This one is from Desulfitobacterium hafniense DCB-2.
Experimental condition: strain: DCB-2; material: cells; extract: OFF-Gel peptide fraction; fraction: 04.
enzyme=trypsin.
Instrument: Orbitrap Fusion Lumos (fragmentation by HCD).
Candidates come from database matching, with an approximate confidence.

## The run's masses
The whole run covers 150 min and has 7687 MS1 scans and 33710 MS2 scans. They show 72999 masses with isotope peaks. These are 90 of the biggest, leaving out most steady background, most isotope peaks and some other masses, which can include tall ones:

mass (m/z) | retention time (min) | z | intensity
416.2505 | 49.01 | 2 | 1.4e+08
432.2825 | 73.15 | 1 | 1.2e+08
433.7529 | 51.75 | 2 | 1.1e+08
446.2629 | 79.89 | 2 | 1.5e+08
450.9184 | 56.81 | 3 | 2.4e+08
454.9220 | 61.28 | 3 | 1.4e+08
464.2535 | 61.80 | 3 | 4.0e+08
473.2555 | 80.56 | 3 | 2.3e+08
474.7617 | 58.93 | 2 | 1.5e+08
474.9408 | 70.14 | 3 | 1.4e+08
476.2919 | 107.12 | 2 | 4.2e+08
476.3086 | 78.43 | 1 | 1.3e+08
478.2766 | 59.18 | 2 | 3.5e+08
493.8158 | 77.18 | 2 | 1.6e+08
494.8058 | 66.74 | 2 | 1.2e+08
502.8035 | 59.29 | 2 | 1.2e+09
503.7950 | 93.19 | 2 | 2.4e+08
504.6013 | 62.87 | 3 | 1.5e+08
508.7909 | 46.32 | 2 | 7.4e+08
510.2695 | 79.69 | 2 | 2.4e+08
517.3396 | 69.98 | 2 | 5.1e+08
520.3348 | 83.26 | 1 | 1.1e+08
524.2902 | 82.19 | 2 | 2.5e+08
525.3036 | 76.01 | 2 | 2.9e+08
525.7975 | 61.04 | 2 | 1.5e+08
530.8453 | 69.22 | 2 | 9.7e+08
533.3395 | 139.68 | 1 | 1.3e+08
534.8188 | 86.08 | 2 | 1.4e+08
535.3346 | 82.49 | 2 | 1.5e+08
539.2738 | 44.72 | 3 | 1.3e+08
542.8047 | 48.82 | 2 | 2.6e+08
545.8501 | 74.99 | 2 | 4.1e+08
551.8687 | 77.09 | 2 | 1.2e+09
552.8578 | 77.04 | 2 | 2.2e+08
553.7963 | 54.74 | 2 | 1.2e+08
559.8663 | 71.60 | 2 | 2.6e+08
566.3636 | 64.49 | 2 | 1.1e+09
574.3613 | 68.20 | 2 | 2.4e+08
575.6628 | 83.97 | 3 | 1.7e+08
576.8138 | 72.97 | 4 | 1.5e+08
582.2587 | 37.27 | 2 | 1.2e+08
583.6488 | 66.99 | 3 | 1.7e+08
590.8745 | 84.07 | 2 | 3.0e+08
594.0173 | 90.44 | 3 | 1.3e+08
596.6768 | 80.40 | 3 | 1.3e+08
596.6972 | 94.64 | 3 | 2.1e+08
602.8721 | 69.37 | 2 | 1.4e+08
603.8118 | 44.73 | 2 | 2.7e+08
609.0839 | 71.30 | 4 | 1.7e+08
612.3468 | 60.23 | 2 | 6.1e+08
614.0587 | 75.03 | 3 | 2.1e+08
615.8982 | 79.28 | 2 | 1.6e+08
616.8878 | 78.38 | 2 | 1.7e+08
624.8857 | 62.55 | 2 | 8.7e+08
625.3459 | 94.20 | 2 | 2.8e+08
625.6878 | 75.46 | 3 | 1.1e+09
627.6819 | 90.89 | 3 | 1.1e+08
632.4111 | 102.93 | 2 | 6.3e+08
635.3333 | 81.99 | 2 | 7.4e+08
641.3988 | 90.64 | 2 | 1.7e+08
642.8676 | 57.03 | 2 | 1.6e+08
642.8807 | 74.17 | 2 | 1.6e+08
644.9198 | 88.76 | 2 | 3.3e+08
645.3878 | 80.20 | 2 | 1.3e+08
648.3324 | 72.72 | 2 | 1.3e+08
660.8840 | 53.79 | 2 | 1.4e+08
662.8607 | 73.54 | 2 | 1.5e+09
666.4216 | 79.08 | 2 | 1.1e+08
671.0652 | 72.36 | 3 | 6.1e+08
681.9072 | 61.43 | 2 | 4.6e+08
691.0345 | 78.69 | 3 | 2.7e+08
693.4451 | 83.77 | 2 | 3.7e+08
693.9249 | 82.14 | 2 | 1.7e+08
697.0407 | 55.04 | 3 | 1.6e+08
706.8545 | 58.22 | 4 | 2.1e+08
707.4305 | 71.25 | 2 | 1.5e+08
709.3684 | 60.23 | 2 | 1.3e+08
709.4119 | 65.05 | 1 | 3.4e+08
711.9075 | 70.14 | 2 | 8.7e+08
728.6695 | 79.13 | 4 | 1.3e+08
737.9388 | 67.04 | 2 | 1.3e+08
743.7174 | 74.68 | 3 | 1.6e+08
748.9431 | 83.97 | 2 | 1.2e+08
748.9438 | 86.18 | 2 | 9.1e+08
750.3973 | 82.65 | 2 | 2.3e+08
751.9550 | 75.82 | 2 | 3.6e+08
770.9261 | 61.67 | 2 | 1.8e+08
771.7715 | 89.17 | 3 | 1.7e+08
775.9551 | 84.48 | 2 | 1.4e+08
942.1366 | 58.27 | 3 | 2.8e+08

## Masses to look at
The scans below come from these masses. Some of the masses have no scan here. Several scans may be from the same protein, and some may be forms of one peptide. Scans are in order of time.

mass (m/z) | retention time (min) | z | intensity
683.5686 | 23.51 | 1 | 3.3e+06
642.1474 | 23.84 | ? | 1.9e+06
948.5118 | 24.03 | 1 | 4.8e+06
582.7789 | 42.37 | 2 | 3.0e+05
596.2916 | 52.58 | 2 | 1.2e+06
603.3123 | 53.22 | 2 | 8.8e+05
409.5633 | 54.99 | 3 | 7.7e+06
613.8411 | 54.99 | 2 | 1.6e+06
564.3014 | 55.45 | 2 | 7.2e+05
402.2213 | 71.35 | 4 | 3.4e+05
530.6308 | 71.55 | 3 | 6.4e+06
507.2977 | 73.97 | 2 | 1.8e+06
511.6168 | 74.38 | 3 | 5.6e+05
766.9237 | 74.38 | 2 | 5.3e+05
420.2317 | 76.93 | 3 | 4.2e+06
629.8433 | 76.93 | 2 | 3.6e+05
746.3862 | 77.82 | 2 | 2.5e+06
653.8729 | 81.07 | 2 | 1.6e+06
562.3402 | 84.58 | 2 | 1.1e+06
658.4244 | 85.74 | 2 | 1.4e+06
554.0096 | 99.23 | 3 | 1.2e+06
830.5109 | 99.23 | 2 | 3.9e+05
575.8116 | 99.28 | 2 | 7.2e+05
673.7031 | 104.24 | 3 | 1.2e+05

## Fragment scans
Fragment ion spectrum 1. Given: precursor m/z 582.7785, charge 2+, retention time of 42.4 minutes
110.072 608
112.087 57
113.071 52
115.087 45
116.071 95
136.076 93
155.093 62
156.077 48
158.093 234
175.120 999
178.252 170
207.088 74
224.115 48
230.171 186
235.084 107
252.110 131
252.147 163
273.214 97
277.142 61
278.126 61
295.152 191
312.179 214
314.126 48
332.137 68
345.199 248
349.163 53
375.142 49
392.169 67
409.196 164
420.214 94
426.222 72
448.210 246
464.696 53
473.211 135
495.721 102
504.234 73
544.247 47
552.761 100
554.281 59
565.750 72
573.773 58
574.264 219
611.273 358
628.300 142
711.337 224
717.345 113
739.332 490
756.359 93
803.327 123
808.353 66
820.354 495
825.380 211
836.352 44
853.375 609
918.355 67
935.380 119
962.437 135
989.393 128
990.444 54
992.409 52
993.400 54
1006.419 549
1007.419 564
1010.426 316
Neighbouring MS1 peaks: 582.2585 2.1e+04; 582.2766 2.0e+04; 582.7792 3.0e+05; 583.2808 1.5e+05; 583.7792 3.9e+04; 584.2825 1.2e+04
Assignment: [TMT6plex]-DCYQNHR - 99%
From: Uncharacterized protein (Dhaf_4753, B8FYZ6)
Assigned peaks:
  110.072 immonium H
  112.087 immonium R-NH3
  136.076 immonium Y
  158.093 y(1)-NH3
  175.120 y(1)
  224.115 int(NH-CO)
  230.171 cleaved tag
  252.110 int(NH)
  295.152 y(2)-NH3
  312.179 y(2)
  345.199 b(1)
  409.196 y(3)-NH3
  420.214 a(2)
  426.222 y(3)
  448.210 b(2)
  495.721 b(6)^2
  554.281 y(4)
  573.773 precursor-H2O^2
  574.264 precursor-NH3^2
  611.273 b(3)
  711.337 a(4)
  717.345 y(5)
  739.332 b(4)
  803.327 y(6)-NH3
  820.354 y(6)
  825.380 a(5)
  836.352 b(5)-NH3
  853.375 b(5)
  962.437 a(6)
  990.444 b(6)

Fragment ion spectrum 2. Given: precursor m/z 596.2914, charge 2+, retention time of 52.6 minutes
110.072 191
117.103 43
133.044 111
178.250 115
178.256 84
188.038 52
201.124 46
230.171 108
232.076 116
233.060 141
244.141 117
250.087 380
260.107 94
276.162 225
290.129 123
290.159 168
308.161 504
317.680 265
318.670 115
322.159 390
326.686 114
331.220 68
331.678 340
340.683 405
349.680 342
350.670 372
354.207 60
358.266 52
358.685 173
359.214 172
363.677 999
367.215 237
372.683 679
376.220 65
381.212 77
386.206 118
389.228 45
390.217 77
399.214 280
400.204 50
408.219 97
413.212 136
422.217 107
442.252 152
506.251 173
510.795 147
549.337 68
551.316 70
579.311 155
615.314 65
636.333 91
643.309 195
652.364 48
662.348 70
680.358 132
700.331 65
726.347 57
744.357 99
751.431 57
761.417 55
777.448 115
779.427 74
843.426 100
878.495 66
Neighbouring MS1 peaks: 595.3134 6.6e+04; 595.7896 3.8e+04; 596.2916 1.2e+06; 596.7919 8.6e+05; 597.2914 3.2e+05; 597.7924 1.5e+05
Assignment: [TMT6plex]-EM[Oxidation]HTVVC[Carbamidomethyl]A - 99%
From: Uncharacterized protein (Dhaf_4753, B8FYZ6)
Assigned peaks:
  110.072 immonium H
  133.044 immonium C(cam)
  230.171 cleaved tag
  232.076 y(2)-H2O
  250.087 y(2)
  331.220 a(1)
  359.214 b(1)
  363.677 b(4)-H2O^2
  372.683 b(4)^2
  413.212 b(5)-H2O^2
  422.217 b(5)^2
  442.252 b(2)-CH4SO
  506.251 b(2)
  579.311 b(3)-CH4SO
  615.314 a(3)
  643.309 b(3)
  680.358 b(4)-CH4SO
  726.347 b(4)-H2O
  744.357 b(4)
  779.427 b(5)-CH4SO
  843.426 b(5)
  878.495 b(6)-CH4SO

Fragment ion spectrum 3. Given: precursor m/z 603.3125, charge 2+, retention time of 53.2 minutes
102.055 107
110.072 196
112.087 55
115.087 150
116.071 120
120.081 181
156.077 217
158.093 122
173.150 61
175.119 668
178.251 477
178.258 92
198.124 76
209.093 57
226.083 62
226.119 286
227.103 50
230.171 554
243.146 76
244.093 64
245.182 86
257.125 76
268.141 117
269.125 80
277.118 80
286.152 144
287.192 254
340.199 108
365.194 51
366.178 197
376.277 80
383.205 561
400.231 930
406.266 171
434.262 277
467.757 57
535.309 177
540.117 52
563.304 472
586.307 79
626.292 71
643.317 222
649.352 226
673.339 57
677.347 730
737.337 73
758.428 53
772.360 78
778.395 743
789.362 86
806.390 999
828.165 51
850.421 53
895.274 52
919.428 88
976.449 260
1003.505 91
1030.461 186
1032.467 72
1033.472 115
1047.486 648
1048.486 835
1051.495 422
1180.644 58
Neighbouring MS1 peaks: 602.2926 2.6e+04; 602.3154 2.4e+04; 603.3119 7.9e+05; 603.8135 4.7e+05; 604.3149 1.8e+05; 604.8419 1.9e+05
Assignment: [TMT6plex]-GFENEPQR - 99%
From: Uncharacterized protein (Dhaf_4753, B8FYZ6)
Assigned peaks:
  102.055 immonium E
  112.087 immonium R-NH3
  120.081 immonium F
  158.093 y(1)-NH3
  175.119 y(1)
  198.124 int(PQ-CO)
  209.093 int(EP-H2O)
  226.083 int(EN-H2O)
  226.119 int(PQ)
  227.103 int(EP)
  230.171 cleaved tag
  244.093 int(EN)
  277.118 int(FE)
  286.152 y(2)-NH3
  287.192 b(1)
  383.205 y(3)-NH3
  400.231 y(3)
  406.266 a(2)
  434.262 b(2)
  535.309 a(3)
  563.304 b(3)
  626.292 y(5)-NH3
  643.317 y(5)
  649.352 a(4)
  677.347 b(4)
  772.360 y(6)
  778.395 a(5)
  789.362 b(5)-NH3
  806.390 b(5)
  919.428 y(7)

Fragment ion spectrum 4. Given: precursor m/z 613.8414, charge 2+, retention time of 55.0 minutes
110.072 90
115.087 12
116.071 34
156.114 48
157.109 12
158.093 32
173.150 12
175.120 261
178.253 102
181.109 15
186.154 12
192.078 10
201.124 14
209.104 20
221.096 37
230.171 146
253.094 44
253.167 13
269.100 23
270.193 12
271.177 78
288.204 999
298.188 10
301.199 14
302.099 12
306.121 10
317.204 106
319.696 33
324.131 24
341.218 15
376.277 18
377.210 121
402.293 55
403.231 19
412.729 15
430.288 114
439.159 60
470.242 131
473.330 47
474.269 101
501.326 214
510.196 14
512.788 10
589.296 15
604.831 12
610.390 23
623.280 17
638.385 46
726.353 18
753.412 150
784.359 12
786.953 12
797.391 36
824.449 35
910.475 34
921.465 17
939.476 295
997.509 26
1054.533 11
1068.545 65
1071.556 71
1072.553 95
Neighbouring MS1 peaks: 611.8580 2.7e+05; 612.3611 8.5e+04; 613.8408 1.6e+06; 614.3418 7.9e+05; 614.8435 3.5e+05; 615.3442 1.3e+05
Assignment: [TMT6plex]-SLAHDADIR - 99%
From: Uncharacterized protein (Dhaf_4444, B8FVP7)
Assigned peaks:
  110.072 immonium H
  157.109 y(1)-H2O
  158.093 y(1)-NH3
  175.120 y(1)
  181.109 int(AH-CO)
  209.104 int(AH)
  230.171 cleaved tag
  253.094 int(HD)
  270.193 y(2)-H2O
  271.177 y(2)-NH3
  288.204 y(2)
  302.099 int(DAD)
  317.204 b(1)
  319.696 b(4)^2
  324.131 int(AHD)
  377.210 b(5)^2
  402.293 a(2)
  403.231 y(3)
  412.729 b(6)^2
  430.288 b(2)
  439.159 int(HDAD)
  470.242 b(7)^2
  473.330 a(3)
  474.269 y(4)
  501.326 b(3)
  589.296 y(5)
  604.831 precursor-H2O^2
  610.390 a(4)
  638.385 b(4)
  726.353 y(6)
  753.412 b(5)
  797.391 y(7)
  824.449 b(6)
  910.475 y(8)
  921.465 b(7)-H2O
  939.476 b(7)

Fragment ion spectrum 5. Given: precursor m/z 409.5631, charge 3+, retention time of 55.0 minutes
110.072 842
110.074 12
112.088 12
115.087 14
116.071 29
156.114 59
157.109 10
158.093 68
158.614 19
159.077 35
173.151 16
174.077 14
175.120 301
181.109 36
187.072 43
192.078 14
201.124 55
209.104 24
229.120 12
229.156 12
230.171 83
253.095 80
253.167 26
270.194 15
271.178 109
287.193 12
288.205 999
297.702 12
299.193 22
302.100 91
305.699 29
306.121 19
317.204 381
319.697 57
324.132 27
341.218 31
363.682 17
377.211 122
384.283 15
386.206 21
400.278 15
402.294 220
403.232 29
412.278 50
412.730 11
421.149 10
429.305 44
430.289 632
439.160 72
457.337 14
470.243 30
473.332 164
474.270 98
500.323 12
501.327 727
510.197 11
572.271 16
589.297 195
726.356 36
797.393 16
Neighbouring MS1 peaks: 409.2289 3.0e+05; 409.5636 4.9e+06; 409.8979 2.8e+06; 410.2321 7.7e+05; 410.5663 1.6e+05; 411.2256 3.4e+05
The same neutral mass as scan 4, at another charge and at about the same time. The peaks in common include that scan's b(7)^2, y(1), y(2), y(3), y(4), y(5), y(6) and y(7).
Assignment: [TMT6plex]-SLAHDADIR - 99%
From: Uncharacterized protein (Dhaf_4444, B8FVP7)
Assigned peaks:
  110.072 immonium H
  112.088 immonium R-NH3
  157.109 y(1)-H2O
  158.093 y(1)-NH3
  159.077 int(DA-CO)
  175.120 y(1)
  181.109 int(AH-CO)
  187.072 int(DA)
  201.124 int(DI-CO)
  209.104 int(AH)
  229.120 int(DI)
  230.171 cleaved tag
  253.095 int(HD)
  270.194 y(2)-H2O
  271.178 y(2)-NH3
  288.205 y(2)
  302.100 int(DAD)
  317.204 b(1)
  319.697 b(4)^2
  324.132 int(AHD)
  363.682 y(6)^2
  377.211 b(5)^2
  386.206 y(3)-NH3
  402.294 a(2)
  403.232 y(3)
  412.278 b(2)-H2O
  412.730 b(6)^2
  430.289 b(2)
  439.160 int(HDAD)
  470.243 b(7)^2
  473.332 a(3)
  474.270 y(4)
  501.327 b(3)
  572.271 y(5)-NH3
  589.297 y(5)
  726.356 y(6)
  797.393 y(7)

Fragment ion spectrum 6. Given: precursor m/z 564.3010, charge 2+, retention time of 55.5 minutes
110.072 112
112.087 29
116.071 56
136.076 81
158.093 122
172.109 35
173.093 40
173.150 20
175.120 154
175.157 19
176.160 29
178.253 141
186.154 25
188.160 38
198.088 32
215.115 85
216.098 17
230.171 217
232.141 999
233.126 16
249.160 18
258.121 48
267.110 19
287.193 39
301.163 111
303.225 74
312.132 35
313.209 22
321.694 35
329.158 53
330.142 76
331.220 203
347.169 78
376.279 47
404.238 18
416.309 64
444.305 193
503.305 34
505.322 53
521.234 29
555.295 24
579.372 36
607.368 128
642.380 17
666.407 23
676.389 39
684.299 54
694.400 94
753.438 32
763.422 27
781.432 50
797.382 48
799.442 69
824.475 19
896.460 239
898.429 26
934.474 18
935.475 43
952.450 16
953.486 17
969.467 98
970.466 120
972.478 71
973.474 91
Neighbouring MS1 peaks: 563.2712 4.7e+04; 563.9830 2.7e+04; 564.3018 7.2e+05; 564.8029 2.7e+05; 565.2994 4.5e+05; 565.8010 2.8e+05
Assignment: [TMT6plex]-TIYSSN[Deamidated]GR - 99%
From: Metal dependent phosphohydrolase (Dhaf_3058, B8G020)
Assigned peaks:
  112.087 immonium R-NH3
  136.076 immonium Y
  158.093 y(1)-NH3
  175.120 y(1)
  215.115 y(2)-NH3
  230.171 cleaved tag
  232.141 y(2)
  303.225 a(1)
  329.158 y(3)-H2O
  330.142 y(3)-NH3
  331.220 b(1)
  347.169 y(3)
  416.309 a(2)
  444.305 b(2)
  521.234 y(5)
  555.295 precursor-H2O^2
  579.372 a(3)
  607.368 b(3)
  666.407 a(4)
  676.389 b(4)-H2O
  684.299 y(6)
  694.400 b(4)
  753.438 a(5)
  763.422 b(5)-H2O
  781.432 b(5)
  797.382 y(7)
  896.460 b(6)
  935.475 b(7)-H2O
  953.486 b(7)

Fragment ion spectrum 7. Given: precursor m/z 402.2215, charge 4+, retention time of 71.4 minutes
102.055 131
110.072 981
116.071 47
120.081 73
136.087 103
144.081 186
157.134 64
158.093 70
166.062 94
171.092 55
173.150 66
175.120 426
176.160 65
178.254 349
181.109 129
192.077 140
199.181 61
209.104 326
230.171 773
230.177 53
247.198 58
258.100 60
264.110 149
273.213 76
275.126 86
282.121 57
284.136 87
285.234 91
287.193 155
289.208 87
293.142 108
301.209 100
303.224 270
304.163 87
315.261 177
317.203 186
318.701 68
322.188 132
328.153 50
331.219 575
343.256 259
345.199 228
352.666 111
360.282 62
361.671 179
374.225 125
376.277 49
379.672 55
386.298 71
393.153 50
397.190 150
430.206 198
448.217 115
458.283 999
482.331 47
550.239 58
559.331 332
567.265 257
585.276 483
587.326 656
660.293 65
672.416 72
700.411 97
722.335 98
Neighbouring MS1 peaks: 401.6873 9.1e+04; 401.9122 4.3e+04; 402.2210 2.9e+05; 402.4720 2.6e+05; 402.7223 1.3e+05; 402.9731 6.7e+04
Assignment: [TMT6plex]-IDELIAHH[Oxidation]QER - 30%
From: Beta-lactamase domain protein (Dhaf_1013, B8FYI6), if the peptide is right
Assigned peaks:
  102.055 immonium E
  110.072 immonium H
  158.093 y(1)-NH3
  175.120 y(1)
  181.109 int(AH-CO)
  209.104 int(AH)
  230.171 cleaved tag
  282.121 int(H[Oxidation]Q)
  284.136 y(4)-H2O^2
  293.142 y(4)^2
  304.163 y(2)
  315.261 a(1)
  322.188 int(IAH)
  343.256 b(1)
  352.666 y(5)-H2O^2
  361.671 y(5)^2
  397.190 y(6)^2
  458.283 b(2)
  559.331 a(3)
  567.265 y(4)-H2O
  585.276 y(4)
  587.326 b(3)
  672.416 a(4)
  700.411 b(4)
  722.335 y(5)

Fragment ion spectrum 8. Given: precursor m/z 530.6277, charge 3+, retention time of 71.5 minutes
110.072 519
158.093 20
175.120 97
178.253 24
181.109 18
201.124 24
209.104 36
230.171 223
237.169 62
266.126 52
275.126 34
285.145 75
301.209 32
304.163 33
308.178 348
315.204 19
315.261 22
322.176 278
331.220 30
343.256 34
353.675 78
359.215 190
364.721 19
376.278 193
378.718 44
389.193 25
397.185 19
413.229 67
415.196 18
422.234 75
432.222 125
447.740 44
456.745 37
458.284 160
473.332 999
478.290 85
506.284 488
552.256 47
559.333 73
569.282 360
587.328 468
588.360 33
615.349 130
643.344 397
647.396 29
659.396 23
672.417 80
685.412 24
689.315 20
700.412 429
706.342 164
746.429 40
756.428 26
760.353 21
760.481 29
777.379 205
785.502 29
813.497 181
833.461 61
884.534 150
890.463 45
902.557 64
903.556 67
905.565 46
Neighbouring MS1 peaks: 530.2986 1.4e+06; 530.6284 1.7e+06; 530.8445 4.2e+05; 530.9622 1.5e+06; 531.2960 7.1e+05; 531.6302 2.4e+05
Assignment: [TMT6plex]-IDELIAHHQER - 99%
From: Beta-lactamase domain protein (Dhaf_1013, B8FYI6)
Assigned peaks:
  110.072 immonium H
  158.093 y(1)-NH3
  175.120 y(1)
  181.109 int(AH-CO)
  209.104 int(AH)
  230.171 cleaved tag
  266.126 int(HQ)
  275.126 int(HH)
  285.145 y(4)^2
  304.163 y(2)
  315.261 a(1)
  343.256 b(1)
  353.675 y(5)^2
  389.193 y(6)^2
  415.196 y(3)-NH3
  432.222 y(3)
  458.284 b(2)
  552.256 y(4)-NH3
  559.333 a(3)
  569.282 y(4)
  587.328 b(3)
  672.417 a(4)
  689.315 y(5)-NH3
  700.412 b(4)
  706.342 y(5)
  760.353 y(6)-NH3
  777.379 y(6)
  785.502 a(5)
  813.497 b(5)
  884.534 b(6)
  890.463 y(7)
Probable second peptide in the scan: [TMT6plex]-EFHLSSADPK[TMT6plex], 3+, precursor 530.30. Ions: y(1) 376.278, y(2) 473.332, b(2) 506.284, y(3) 588.360, b(3) 643.344, y(4) 659.396, y(5) 746.429, b(4) 756.428, y(6) 833.461

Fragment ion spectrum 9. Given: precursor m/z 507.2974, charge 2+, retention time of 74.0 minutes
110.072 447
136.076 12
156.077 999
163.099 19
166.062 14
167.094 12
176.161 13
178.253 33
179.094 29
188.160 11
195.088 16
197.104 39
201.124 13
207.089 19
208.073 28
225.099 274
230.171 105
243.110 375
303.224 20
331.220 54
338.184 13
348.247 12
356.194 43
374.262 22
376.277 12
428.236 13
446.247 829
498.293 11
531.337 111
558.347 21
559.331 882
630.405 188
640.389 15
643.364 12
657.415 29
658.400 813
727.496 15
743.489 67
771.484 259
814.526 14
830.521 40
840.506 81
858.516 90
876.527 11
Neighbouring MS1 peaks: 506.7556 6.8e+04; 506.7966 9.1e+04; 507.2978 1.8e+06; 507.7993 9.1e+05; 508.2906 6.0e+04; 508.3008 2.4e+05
Assignment: [TMT6plex]-TDLVLSH - 99%
From: Beta-lactamase domain protein (Dhaf_1013, B8FYI6)
Assigned peaks:
  110.072 immonium H
  156.077 y(1)
  201.124 int(LS)
  225.099 y(2)-H2O
  230.171 cleaved tag
  243.110 y(2)
  303.224 a(1)
  331.220 b(1)
  338.184 y(3)-H2O
  356.194 y(3)
  428.236 b(2)-H2O
  446.247 b(2)
  498.293 precursor-H2O^2
  531.337 a(3)
  559.331 b(3)
  630.405 a(4)
  640.389 b(4)-H2O
  658.400 b(4)
  743.489 a(5)
  771.484 b(5)
  830.521 a(6)
  840.506 b(6)-H2O
  858.516 b(6)

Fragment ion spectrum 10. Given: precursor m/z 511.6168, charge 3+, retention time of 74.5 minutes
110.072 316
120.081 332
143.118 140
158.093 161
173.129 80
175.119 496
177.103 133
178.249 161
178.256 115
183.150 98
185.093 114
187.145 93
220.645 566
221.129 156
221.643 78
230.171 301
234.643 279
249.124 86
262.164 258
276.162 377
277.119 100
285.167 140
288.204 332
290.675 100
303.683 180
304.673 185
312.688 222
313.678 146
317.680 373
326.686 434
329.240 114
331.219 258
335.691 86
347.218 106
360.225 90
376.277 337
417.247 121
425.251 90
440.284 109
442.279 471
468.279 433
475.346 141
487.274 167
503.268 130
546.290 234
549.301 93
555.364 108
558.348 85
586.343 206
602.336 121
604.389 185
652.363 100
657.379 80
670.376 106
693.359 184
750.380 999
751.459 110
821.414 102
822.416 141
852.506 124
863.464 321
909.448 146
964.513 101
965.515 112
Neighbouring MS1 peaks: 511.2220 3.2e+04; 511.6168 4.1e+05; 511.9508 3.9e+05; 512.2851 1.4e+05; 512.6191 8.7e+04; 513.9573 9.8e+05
Assignment: [TMT6plex]-THTTLGFEELR - 99%
From: Metal dependent phosphohydrolase (Dhaf_3058, B8G020)
Assigned peaks:
  110.072 immonium H
  120.081 immonium F
  158.093 y(1)-NH3
  175.119 y(1)
  230.171 cleaved tag
  234.643 b(2)^2
  249.124 int(FE-CO)
  276.162 b(3)-H2O^2
  277.119 int(FE)
  285.167 b(3)^2
  288.204 y(2)
  326.686 b(4)-H2O^2
  331.219 b(1)
  335.691 b(4)^2
  417.247 y(3)
  440.284 a(2)
  468.279 b(2)
  546.290 y(4)
  652.363 b(4)-H2O
  670.376 b(4)
  693.359 y(5)
  750.380 y(6)
  863.464 y(7)
  964.513 y(8)
  965.515 y(8) iso1

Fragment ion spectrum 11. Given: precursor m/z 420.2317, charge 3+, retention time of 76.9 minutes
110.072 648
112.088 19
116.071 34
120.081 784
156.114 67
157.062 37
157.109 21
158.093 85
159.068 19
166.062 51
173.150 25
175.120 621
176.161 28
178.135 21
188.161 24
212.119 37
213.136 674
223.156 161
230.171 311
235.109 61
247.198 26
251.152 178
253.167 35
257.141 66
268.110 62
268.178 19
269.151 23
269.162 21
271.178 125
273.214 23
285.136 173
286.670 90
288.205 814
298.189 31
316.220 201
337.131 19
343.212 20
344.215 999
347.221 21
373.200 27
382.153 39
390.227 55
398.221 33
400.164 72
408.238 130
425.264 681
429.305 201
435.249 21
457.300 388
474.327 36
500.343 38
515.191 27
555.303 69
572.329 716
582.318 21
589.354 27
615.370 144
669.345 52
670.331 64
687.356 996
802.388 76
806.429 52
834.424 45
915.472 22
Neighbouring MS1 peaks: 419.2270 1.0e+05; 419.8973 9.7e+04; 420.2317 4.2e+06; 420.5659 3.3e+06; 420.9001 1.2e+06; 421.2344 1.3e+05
Assignment: [TMT6plex]-NLDDFHLR - 99%
From: Metal dependent phosphohydrolase (Dhaf_3058, B8G020)
Assigned peaks:
  110.072 immonium H
  112.088 immonium R-NH3
  120.081 immonium F
  157.109 y(1)-H2O
  158.093 y(1)-NH3
  175.120 y(1)
  213.136 y(3)^2
  223.156 int(HL-CO)
  230.171 cleaved tag
  251.152 int(HL)
  257.141 int(FH-CO)
  271.178 y(2)-NH3
  285.136 int(FH)
  286.670 y(4)^2
  288.205 y(2)
  316.220 a(1)
  344.215 b(1)
  398.221 int(FHL)
  400.164 int(DFH)
  408.238 y(3)-NH3
  425.264 y(3)
  429.305 a(2)
  457.300 b(2)
  515.191 int(DDFH)
  555.303 b(3)-NH3
  572.329 b(3)
  669.345 b(4)-H2O
  670.331 b(4)-NH3
  687.356 b(4)
  802.388 y(6)
  806.429 a(5)
  834.424 b(5)
  915.472 y(7)

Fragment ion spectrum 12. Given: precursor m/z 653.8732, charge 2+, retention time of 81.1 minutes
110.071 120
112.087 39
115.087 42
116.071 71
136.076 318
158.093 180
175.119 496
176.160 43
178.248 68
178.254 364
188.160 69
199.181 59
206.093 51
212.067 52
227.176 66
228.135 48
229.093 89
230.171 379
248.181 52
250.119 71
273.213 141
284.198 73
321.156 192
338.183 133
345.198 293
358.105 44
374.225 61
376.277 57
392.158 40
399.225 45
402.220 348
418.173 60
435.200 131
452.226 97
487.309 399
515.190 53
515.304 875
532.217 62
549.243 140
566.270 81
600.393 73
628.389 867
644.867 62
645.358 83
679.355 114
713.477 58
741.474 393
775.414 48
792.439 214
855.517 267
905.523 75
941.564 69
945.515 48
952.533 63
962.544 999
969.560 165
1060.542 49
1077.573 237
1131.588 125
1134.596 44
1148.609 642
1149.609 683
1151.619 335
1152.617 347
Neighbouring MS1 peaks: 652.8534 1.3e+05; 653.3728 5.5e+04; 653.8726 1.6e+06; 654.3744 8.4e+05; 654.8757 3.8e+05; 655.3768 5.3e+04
Assignment: [TMT6plex]-DGILLNNYR - 99%
From: Beta-lactamase domain protein (Dhaf_1013, B8FYI6)
Assigned peaks:
  112.087 immonium R-NH3
  136.076 immonium Y
  158.093 y(1)-NH3
  175.119 y(1)
  199.181 int(IL-CO)
  227.176 int(IL)
  228.135 int(LN)
  229.093 int(NN)
  230.171 cleaved tag
  284.198 int(GIL)
  321.156 y(2)-NH3
  338.183 y(2)
  345.198 b(1)
  374.225 a(2)
  392.158 int(NNY)
  402.220 b(2)
  435.200 y(3)-NH3
  452.226 y(3)
  487.309 a(3)
  515.304 b(3)
  549.243 y(4)-NH3
  566.270 y(4)
  600.393 a(4)
  628.389 b(4)
  644.867 precursor-H2O^2
  645.358 precursor-NH3^2
  679.355 y(5)
  713.477 a(5)
  741.474 b(5)
  775.414 y(6)-NH3
  792.439 y(6)
  855.517 b(6)
  905.523 y(7)
  941.564 a(7)
  945.515 y(8)-NH3
  952.533 b(7)-NH3
  962.544 y(8)
  969.560 b(7)

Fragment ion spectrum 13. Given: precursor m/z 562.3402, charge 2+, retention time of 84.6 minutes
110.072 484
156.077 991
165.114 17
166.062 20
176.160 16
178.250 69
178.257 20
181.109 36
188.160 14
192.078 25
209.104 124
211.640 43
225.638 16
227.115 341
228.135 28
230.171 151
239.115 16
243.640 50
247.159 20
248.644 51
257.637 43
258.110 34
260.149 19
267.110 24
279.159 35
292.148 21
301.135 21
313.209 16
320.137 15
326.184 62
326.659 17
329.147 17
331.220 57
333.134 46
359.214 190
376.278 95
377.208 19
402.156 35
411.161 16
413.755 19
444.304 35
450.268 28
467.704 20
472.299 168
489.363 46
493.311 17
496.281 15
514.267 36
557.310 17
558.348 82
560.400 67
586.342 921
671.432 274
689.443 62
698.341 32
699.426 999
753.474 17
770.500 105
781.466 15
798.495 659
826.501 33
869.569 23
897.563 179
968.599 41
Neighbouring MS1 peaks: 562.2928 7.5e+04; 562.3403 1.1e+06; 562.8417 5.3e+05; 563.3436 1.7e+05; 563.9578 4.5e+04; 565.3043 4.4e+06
Assignment: [TMT6plex]-ELNLVVAH - 99%
From: Metal dependent phosphohydrolase (Dhaf_3058, B8G020)
Assigned peaks:
  110.072 immonium H
  156.077 y(1)
  209.104 y(2)-H2O
  227.115 y(2)
  228.135 int(LN)
  230.171 cleaved tag
  326.184 y(3)
  331.220 a(1)
  359.214 b(1)
  444.304 a(2)
  472.299 b(2)
  558.348 a(3)
  586.342 b(3)
  671.432 a(4)
  699.426 b(4)
  770.500 a(5)
  781.466 b(5)-NH3
  798.495 b(5)
  869.569 a(6)
  897.563 b(6)
  968.599 b(7)

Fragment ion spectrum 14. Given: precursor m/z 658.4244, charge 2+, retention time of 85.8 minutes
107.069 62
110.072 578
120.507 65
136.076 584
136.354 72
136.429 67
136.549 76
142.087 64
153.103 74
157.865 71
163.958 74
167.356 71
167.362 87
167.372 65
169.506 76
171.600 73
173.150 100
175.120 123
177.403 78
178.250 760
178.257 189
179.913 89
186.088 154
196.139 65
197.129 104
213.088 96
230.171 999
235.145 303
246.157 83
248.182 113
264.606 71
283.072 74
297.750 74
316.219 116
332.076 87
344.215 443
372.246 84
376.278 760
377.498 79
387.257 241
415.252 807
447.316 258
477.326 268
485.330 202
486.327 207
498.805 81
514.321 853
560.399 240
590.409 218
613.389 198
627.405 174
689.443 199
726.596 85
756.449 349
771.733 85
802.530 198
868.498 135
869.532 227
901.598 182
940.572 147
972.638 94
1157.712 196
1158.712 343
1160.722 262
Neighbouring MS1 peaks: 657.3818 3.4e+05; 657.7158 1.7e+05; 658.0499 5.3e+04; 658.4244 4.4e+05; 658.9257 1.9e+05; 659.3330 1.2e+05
Assignment: [TMT6plex]-NAVIELAK[TMT6plex] - 99%
From: Branched-chain-amino-acid aminotransferase (ilvE, B8FU94)
Assigned peaks:
  230.171 cleaved tag
  316.219 a(1)
  344.215 b(1)
  376.278 y(1)
  387.257 a(2)
  415.252 b(2)
  447.316 y(2)
  486.327 a(3)
  514.321 b(3)
  560.399 y(3)
  627.405 b(4)
  689.443 y(4)
  756.449 b(5)
  802.530 y(5)
  869.532 b(6)
  901.598 y(6)
  940.572 b(7)
  972.638 y(7)

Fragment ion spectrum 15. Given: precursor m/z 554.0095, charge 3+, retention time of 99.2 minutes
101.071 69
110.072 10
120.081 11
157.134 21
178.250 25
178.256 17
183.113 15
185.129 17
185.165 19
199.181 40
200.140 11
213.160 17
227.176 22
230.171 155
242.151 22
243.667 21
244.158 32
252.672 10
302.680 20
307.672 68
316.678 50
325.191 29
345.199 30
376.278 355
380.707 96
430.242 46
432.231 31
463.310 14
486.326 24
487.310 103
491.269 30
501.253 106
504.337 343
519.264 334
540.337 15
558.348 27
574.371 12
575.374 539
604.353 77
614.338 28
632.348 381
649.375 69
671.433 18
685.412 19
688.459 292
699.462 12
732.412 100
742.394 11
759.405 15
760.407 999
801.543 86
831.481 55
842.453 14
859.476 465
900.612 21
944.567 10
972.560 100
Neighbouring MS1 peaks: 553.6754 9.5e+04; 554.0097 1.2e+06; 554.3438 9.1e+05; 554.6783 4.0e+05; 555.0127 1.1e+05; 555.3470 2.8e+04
Assignment: [TMT6plex]-DSSLQVLLAQK[TMT6plex] - 99%
From: ParB-like partition protein (Dhaf_4953, B8G0K9)
Assigned peaks:
  101.071 immonium Q
  157.134 int(LA-CO)
  185.129 int(LA)
  185.165 int(VL-CO)
  199.181 int(LL-CO)
  213.160 int(VL)
  227.176 int(LL)
  230.171 cleaved tag
  242.151 int(LQ)
  244.158 y(2)-NH3^2
  252.672 y(2)^2
  345.199 b(1)
  376.278 y(1)
  432.231 b(2)
  486.326 y(2)-H2O
  487.310 y(2)-NH3
  491.269 a(3)
  501.253 b(3)-H2O
  504.337 y(2)
  519.264 b(3)
  558.348 y(3)-NH3
  575.374 y(3)
  604.353 a(4)
  614.338 b(4)-H2O
  632.348 b(4)
  671.433 y(4)-NH3
  688.459 y(4)
  732.412 a(5)
  742.394 b(5)-H2O
  760.407 b(5)
  801.543 y(5)
  831.481 a(6)
  842.453 b(6)-NH3
  859.476 b(6)
  900.612 y(6)
  944.567 a(7)
  972.560 b(7)

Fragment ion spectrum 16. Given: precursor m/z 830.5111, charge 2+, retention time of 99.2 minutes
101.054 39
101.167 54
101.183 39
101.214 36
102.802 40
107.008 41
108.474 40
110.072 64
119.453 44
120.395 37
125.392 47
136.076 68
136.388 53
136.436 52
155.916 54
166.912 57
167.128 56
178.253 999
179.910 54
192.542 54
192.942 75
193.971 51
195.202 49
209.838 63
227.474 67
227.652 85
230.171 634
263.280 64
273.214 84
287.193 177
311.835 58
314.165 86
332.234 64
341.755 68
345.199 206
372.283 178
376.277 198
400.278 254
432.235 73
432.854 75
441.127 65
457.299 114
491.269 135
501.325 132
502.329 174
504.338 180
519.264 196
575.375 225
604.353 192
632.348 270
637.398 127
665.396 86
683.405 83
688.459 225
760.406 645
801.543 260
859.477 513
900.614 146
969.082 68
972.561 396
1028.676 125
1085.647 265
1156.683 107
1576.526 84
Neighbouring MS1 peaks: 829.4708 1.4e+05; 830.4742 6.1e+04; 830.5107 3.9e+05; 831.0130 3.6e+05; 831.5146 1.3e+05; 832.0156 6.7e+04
Same neutral mass as scan 15, in a different charge state and at about the same time. Shared peaks include that scan's b(6), b(7), y(1), y(2), y(3), y(4), y(5) and y(6).
Assignment: [TMT6plex]-DSSLQVLLAQK[TMT6plex] - 99%
From: ParB-like partition protein (Dhaf_4953, B8G0K9)
Assigned peaks:
  230.171 cleaved tag
  345.199 b(1)
  376.277 y(1)
  432.235 b(2)
  491.269 a(3)
  504.338 y(2)
  519.264 b(3)
  575.375 y(3)
  604.353 a(4)
  632.348 b(4)
  688.459 y(4)
  760.406 b(5)
  801.543 y(5)
  859.477 b(6)
  900.614 y(6)
  972.561 b(7)
  1028.676 y(7)
  1085.647 b(8)
  1156.683 b(9)

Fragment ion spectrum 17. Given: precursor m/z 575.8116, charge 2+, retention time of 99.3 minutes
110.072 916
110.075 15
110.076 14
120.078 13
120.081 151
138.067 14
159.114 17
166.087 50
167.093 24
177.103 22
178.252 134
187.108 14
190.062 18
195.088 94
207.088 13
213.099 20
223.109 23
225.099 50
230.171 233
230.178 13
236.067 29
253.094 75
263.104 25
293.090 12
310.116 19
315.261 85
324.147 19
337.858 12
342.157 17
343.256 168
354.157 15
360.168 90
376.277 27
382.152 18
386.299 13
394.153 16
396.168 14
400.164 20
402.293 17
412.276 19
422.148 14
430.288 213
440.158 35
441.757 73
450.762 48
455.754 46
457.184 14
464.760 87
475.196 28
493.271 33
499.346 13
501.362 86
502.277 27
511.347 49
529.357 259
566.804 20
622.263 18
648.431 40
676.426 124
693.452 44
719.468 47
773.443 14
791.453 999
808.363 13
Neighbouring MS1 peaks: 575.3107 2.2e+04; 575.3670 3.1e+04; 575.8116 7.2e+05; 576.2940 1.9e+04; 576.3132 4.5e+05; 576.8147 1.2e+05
Assignment: [TMT6plex]-ISVFDHGF - 99%
From: Branched-chain-amino-acid aminotransferase (ilvE, B8FU94)
Assigned peaks:
  110.072 immonium H
  120.081 immonium F
  159.114 int(SV-CO)
  166.087 y(1)
  167.093 int(HG-CO)
  187.108 int(SV)
  195.088 int(HG)
  223.109 y(2)
  225.099 int(DH-CO)
  230.171 cleaved tag
  253.094 int(DH)
  263.104 int(FD)
  310.116 int(DHG)
  315.261 a(1)
  342.157 y(3)-H2O
  343.256 b(1)
  360.168 y(3)
  400.164 int(FDH)
  402.293 a(2)
  412.276 b(2)-H2O
  430.288 b(2)
  455.754 b(6)-H2O^2
  457.184 y(4)-H2O
  464.760 b(6)^2
  475.196 y(4)
  493.271 b(7)^2
  501.362 a(3)
  511.347 b(3)-H2O
  529.357 b(3)
  566.804 precursor-H2O^2
  622.263 y(5)
  648.431 a(4)
  676.426 b(4)
  773.443 b(5)-H2O
  791.453 b(5)
  808.363 y(7)

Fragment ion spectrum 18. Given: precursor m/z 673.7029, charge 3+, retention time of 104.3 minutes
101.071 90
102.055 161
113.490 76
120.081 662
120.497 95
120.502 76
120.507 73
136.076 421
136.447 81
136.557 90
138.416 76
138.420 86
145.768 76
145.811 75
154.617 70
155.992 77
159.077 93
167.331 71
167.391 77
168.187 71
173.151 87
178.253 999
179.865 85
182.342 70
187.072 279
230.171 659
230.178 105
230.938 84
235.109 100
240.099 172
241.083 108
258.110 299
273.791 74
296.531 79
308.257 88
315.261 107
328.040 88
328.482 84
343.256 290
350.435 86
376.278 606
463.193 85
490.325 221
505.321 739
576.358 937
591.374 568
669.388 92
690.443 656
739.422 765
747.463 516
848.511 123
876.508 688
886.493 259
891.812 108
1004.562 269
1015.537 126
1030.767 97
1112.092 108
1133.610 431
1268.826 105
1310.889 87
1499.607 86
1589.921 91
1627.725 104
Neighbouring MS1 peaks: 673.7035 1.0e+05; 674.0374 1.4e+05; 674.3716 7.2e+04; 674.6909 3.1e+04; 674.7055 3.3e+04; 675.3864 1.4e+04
Assignment: [TMT6plex]-IFTVGEQEFYAEK[TMT6plex] - 99%
From: Uncharacterized protein (Dhaf_4753, B8FYZ6)
Assigned peaks:
  101.071 immonium Q
  102.055 immonium E
  120.081 immonium F
  136.076 immonium Y
  159.077 int(GE-CO)
  187.072 int(GE)
  230.171 cleaved tag
  235.109 int(YA)
  240.099 int(EQ-H2O)
  258.110 int(EQ)
  315.261 a(1)
  343.256 b(1)
  376.278 y(1)
  490.325 b(2)
  505.321 y(2)
  576.358 y(3)
  591.374 b(3)
  690.443 b(4)
  739.422 y(4)
  747.463 b(5)
  848.511 a(6)
  876.508 b(6)
  886.493 y(5)
  1004.562 b(7)
  1015.537 y(6)
  1133.610 b(8)

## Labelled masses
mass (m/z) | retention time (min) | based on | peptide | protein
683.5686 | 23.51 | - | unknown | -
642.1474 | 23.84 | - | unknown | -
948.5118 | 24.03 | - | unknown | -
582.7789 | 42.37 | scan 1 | [TMT6plex]-DCYQNHR | Uncharacterized protein (B8FYZ6)
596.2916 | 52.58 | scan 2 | [TMT6plex]-EM[Oxidation]HTVVC[Carbamidomethyl]A | Uncharacterized protein (B8FYZ6)
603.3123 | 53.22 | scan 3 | [TMT6plex]-GFENEPQR | Uncharacterized protein (B8FYZ6)
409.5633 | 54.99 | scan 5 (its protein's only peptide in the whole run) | [TMT6plex]-SLAHDADIR | Uncharacterized protein (B8FVP7) (rests on one peptide)
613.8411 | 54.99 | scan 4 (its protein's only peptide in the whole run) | [TMT6plex]-SLAHDADIR | Uncharacterized protein (B8FVP7) (rests on one peptide)
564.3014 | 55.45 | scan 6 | [TMT6plex]-TIYSSN[Deamidated]GR | Metal dependent phosphohydrolase (B8G020)
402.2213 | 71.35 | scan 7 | [TMT6plex]-IDELIAHH[Oxidation]QER (only a guess) | Beta-lactamase domain protein (B8FYI6), if the peptide is right
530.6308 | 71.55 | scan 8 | [TMT6plex]-IDELIAHHQER | Beta-lactamase domain protein (B8FYI6)
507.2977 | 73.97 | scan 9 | [TMT6plex]-TDLVLSH | Beta-lactamase domain protein (B8FYI6)
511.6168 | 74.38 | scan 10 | [TMT6plex]-THTTLGFEELR | Metal dependent phosphohydrolase (B8G020)
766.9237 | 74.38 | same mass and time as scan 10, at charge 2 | [TMT6plex]-THTTLGFEELR | Metal dependent phosphohydrolase (B8G020)
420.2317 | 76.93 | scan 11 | [TMT6plex]-NLDDFHLR | Metal dependent phosphohydrolase (B8G020)
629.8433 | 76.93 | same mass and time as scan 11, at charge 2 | [TMT6plex]-NLDDFHLR | Metal dependent phosphohydrolase (B8G020)
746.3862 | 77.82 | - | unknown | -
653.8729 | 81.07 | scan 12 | [TMT6plex]-DGILLNNYR | Beta-lactamase domain protein (B8FYI6)
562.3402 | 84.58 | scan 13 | [TMT6plex]-ELNLVVAH | Metal dependent phosphohydrolase (B8G020)
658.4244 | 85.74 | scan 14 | [TMT6plex]-NAVIELAK[TMT6plex] | ilvE
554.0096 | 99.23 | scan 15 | [TMT6plex]-DSSLQVLLAQK[TMT6plex] | ParB-like partition protein (B8G0K9)
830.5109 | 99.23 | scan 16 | [TMT6plex]-DSSLQVLLAQK[TMT6plex] | ParB-like partition protein (B8G0K9)
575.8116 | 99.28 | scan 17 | [TMT6plex]-ISVFDHGF | ilvE
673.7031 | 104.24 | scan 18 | [TMT6plex]-IFTVGEQEFYAEK[TMT6plex] | Uncharacterized protein (B8FYZ6)

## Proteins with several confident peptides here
- Scans 1, 2, 3 and 18: 4 peptides of Uncharacterized protein (Dhaf_4753, B8FYZ6). These scans cover residues 18-38, 59-66 and 88-94 of its 97 residues.
- Scans 6, 10, 11 and 13: 4 peptides of Metal dependent phosphohydrolase (Dhaf_3058, B8G020). These scans cover residues 18-25, 90-97, 190-200 and 204-211 of its 352 residues.
- Scans 8, 9 and 12: 3 peptides of Beta-lactamase domain protein (Dhaf_1013, B8FYI6). These scans cover residues 65-71, 96-104 and 238-248 of its 322 residues. Scan 7 may belong here too.
- Scans 14 and 17: 2 peptides of Branched-chain-amino-acid aminotransferase (ilvE, B8FU94). These scans cover residues 19-26 and 214-221 of its 293 residues.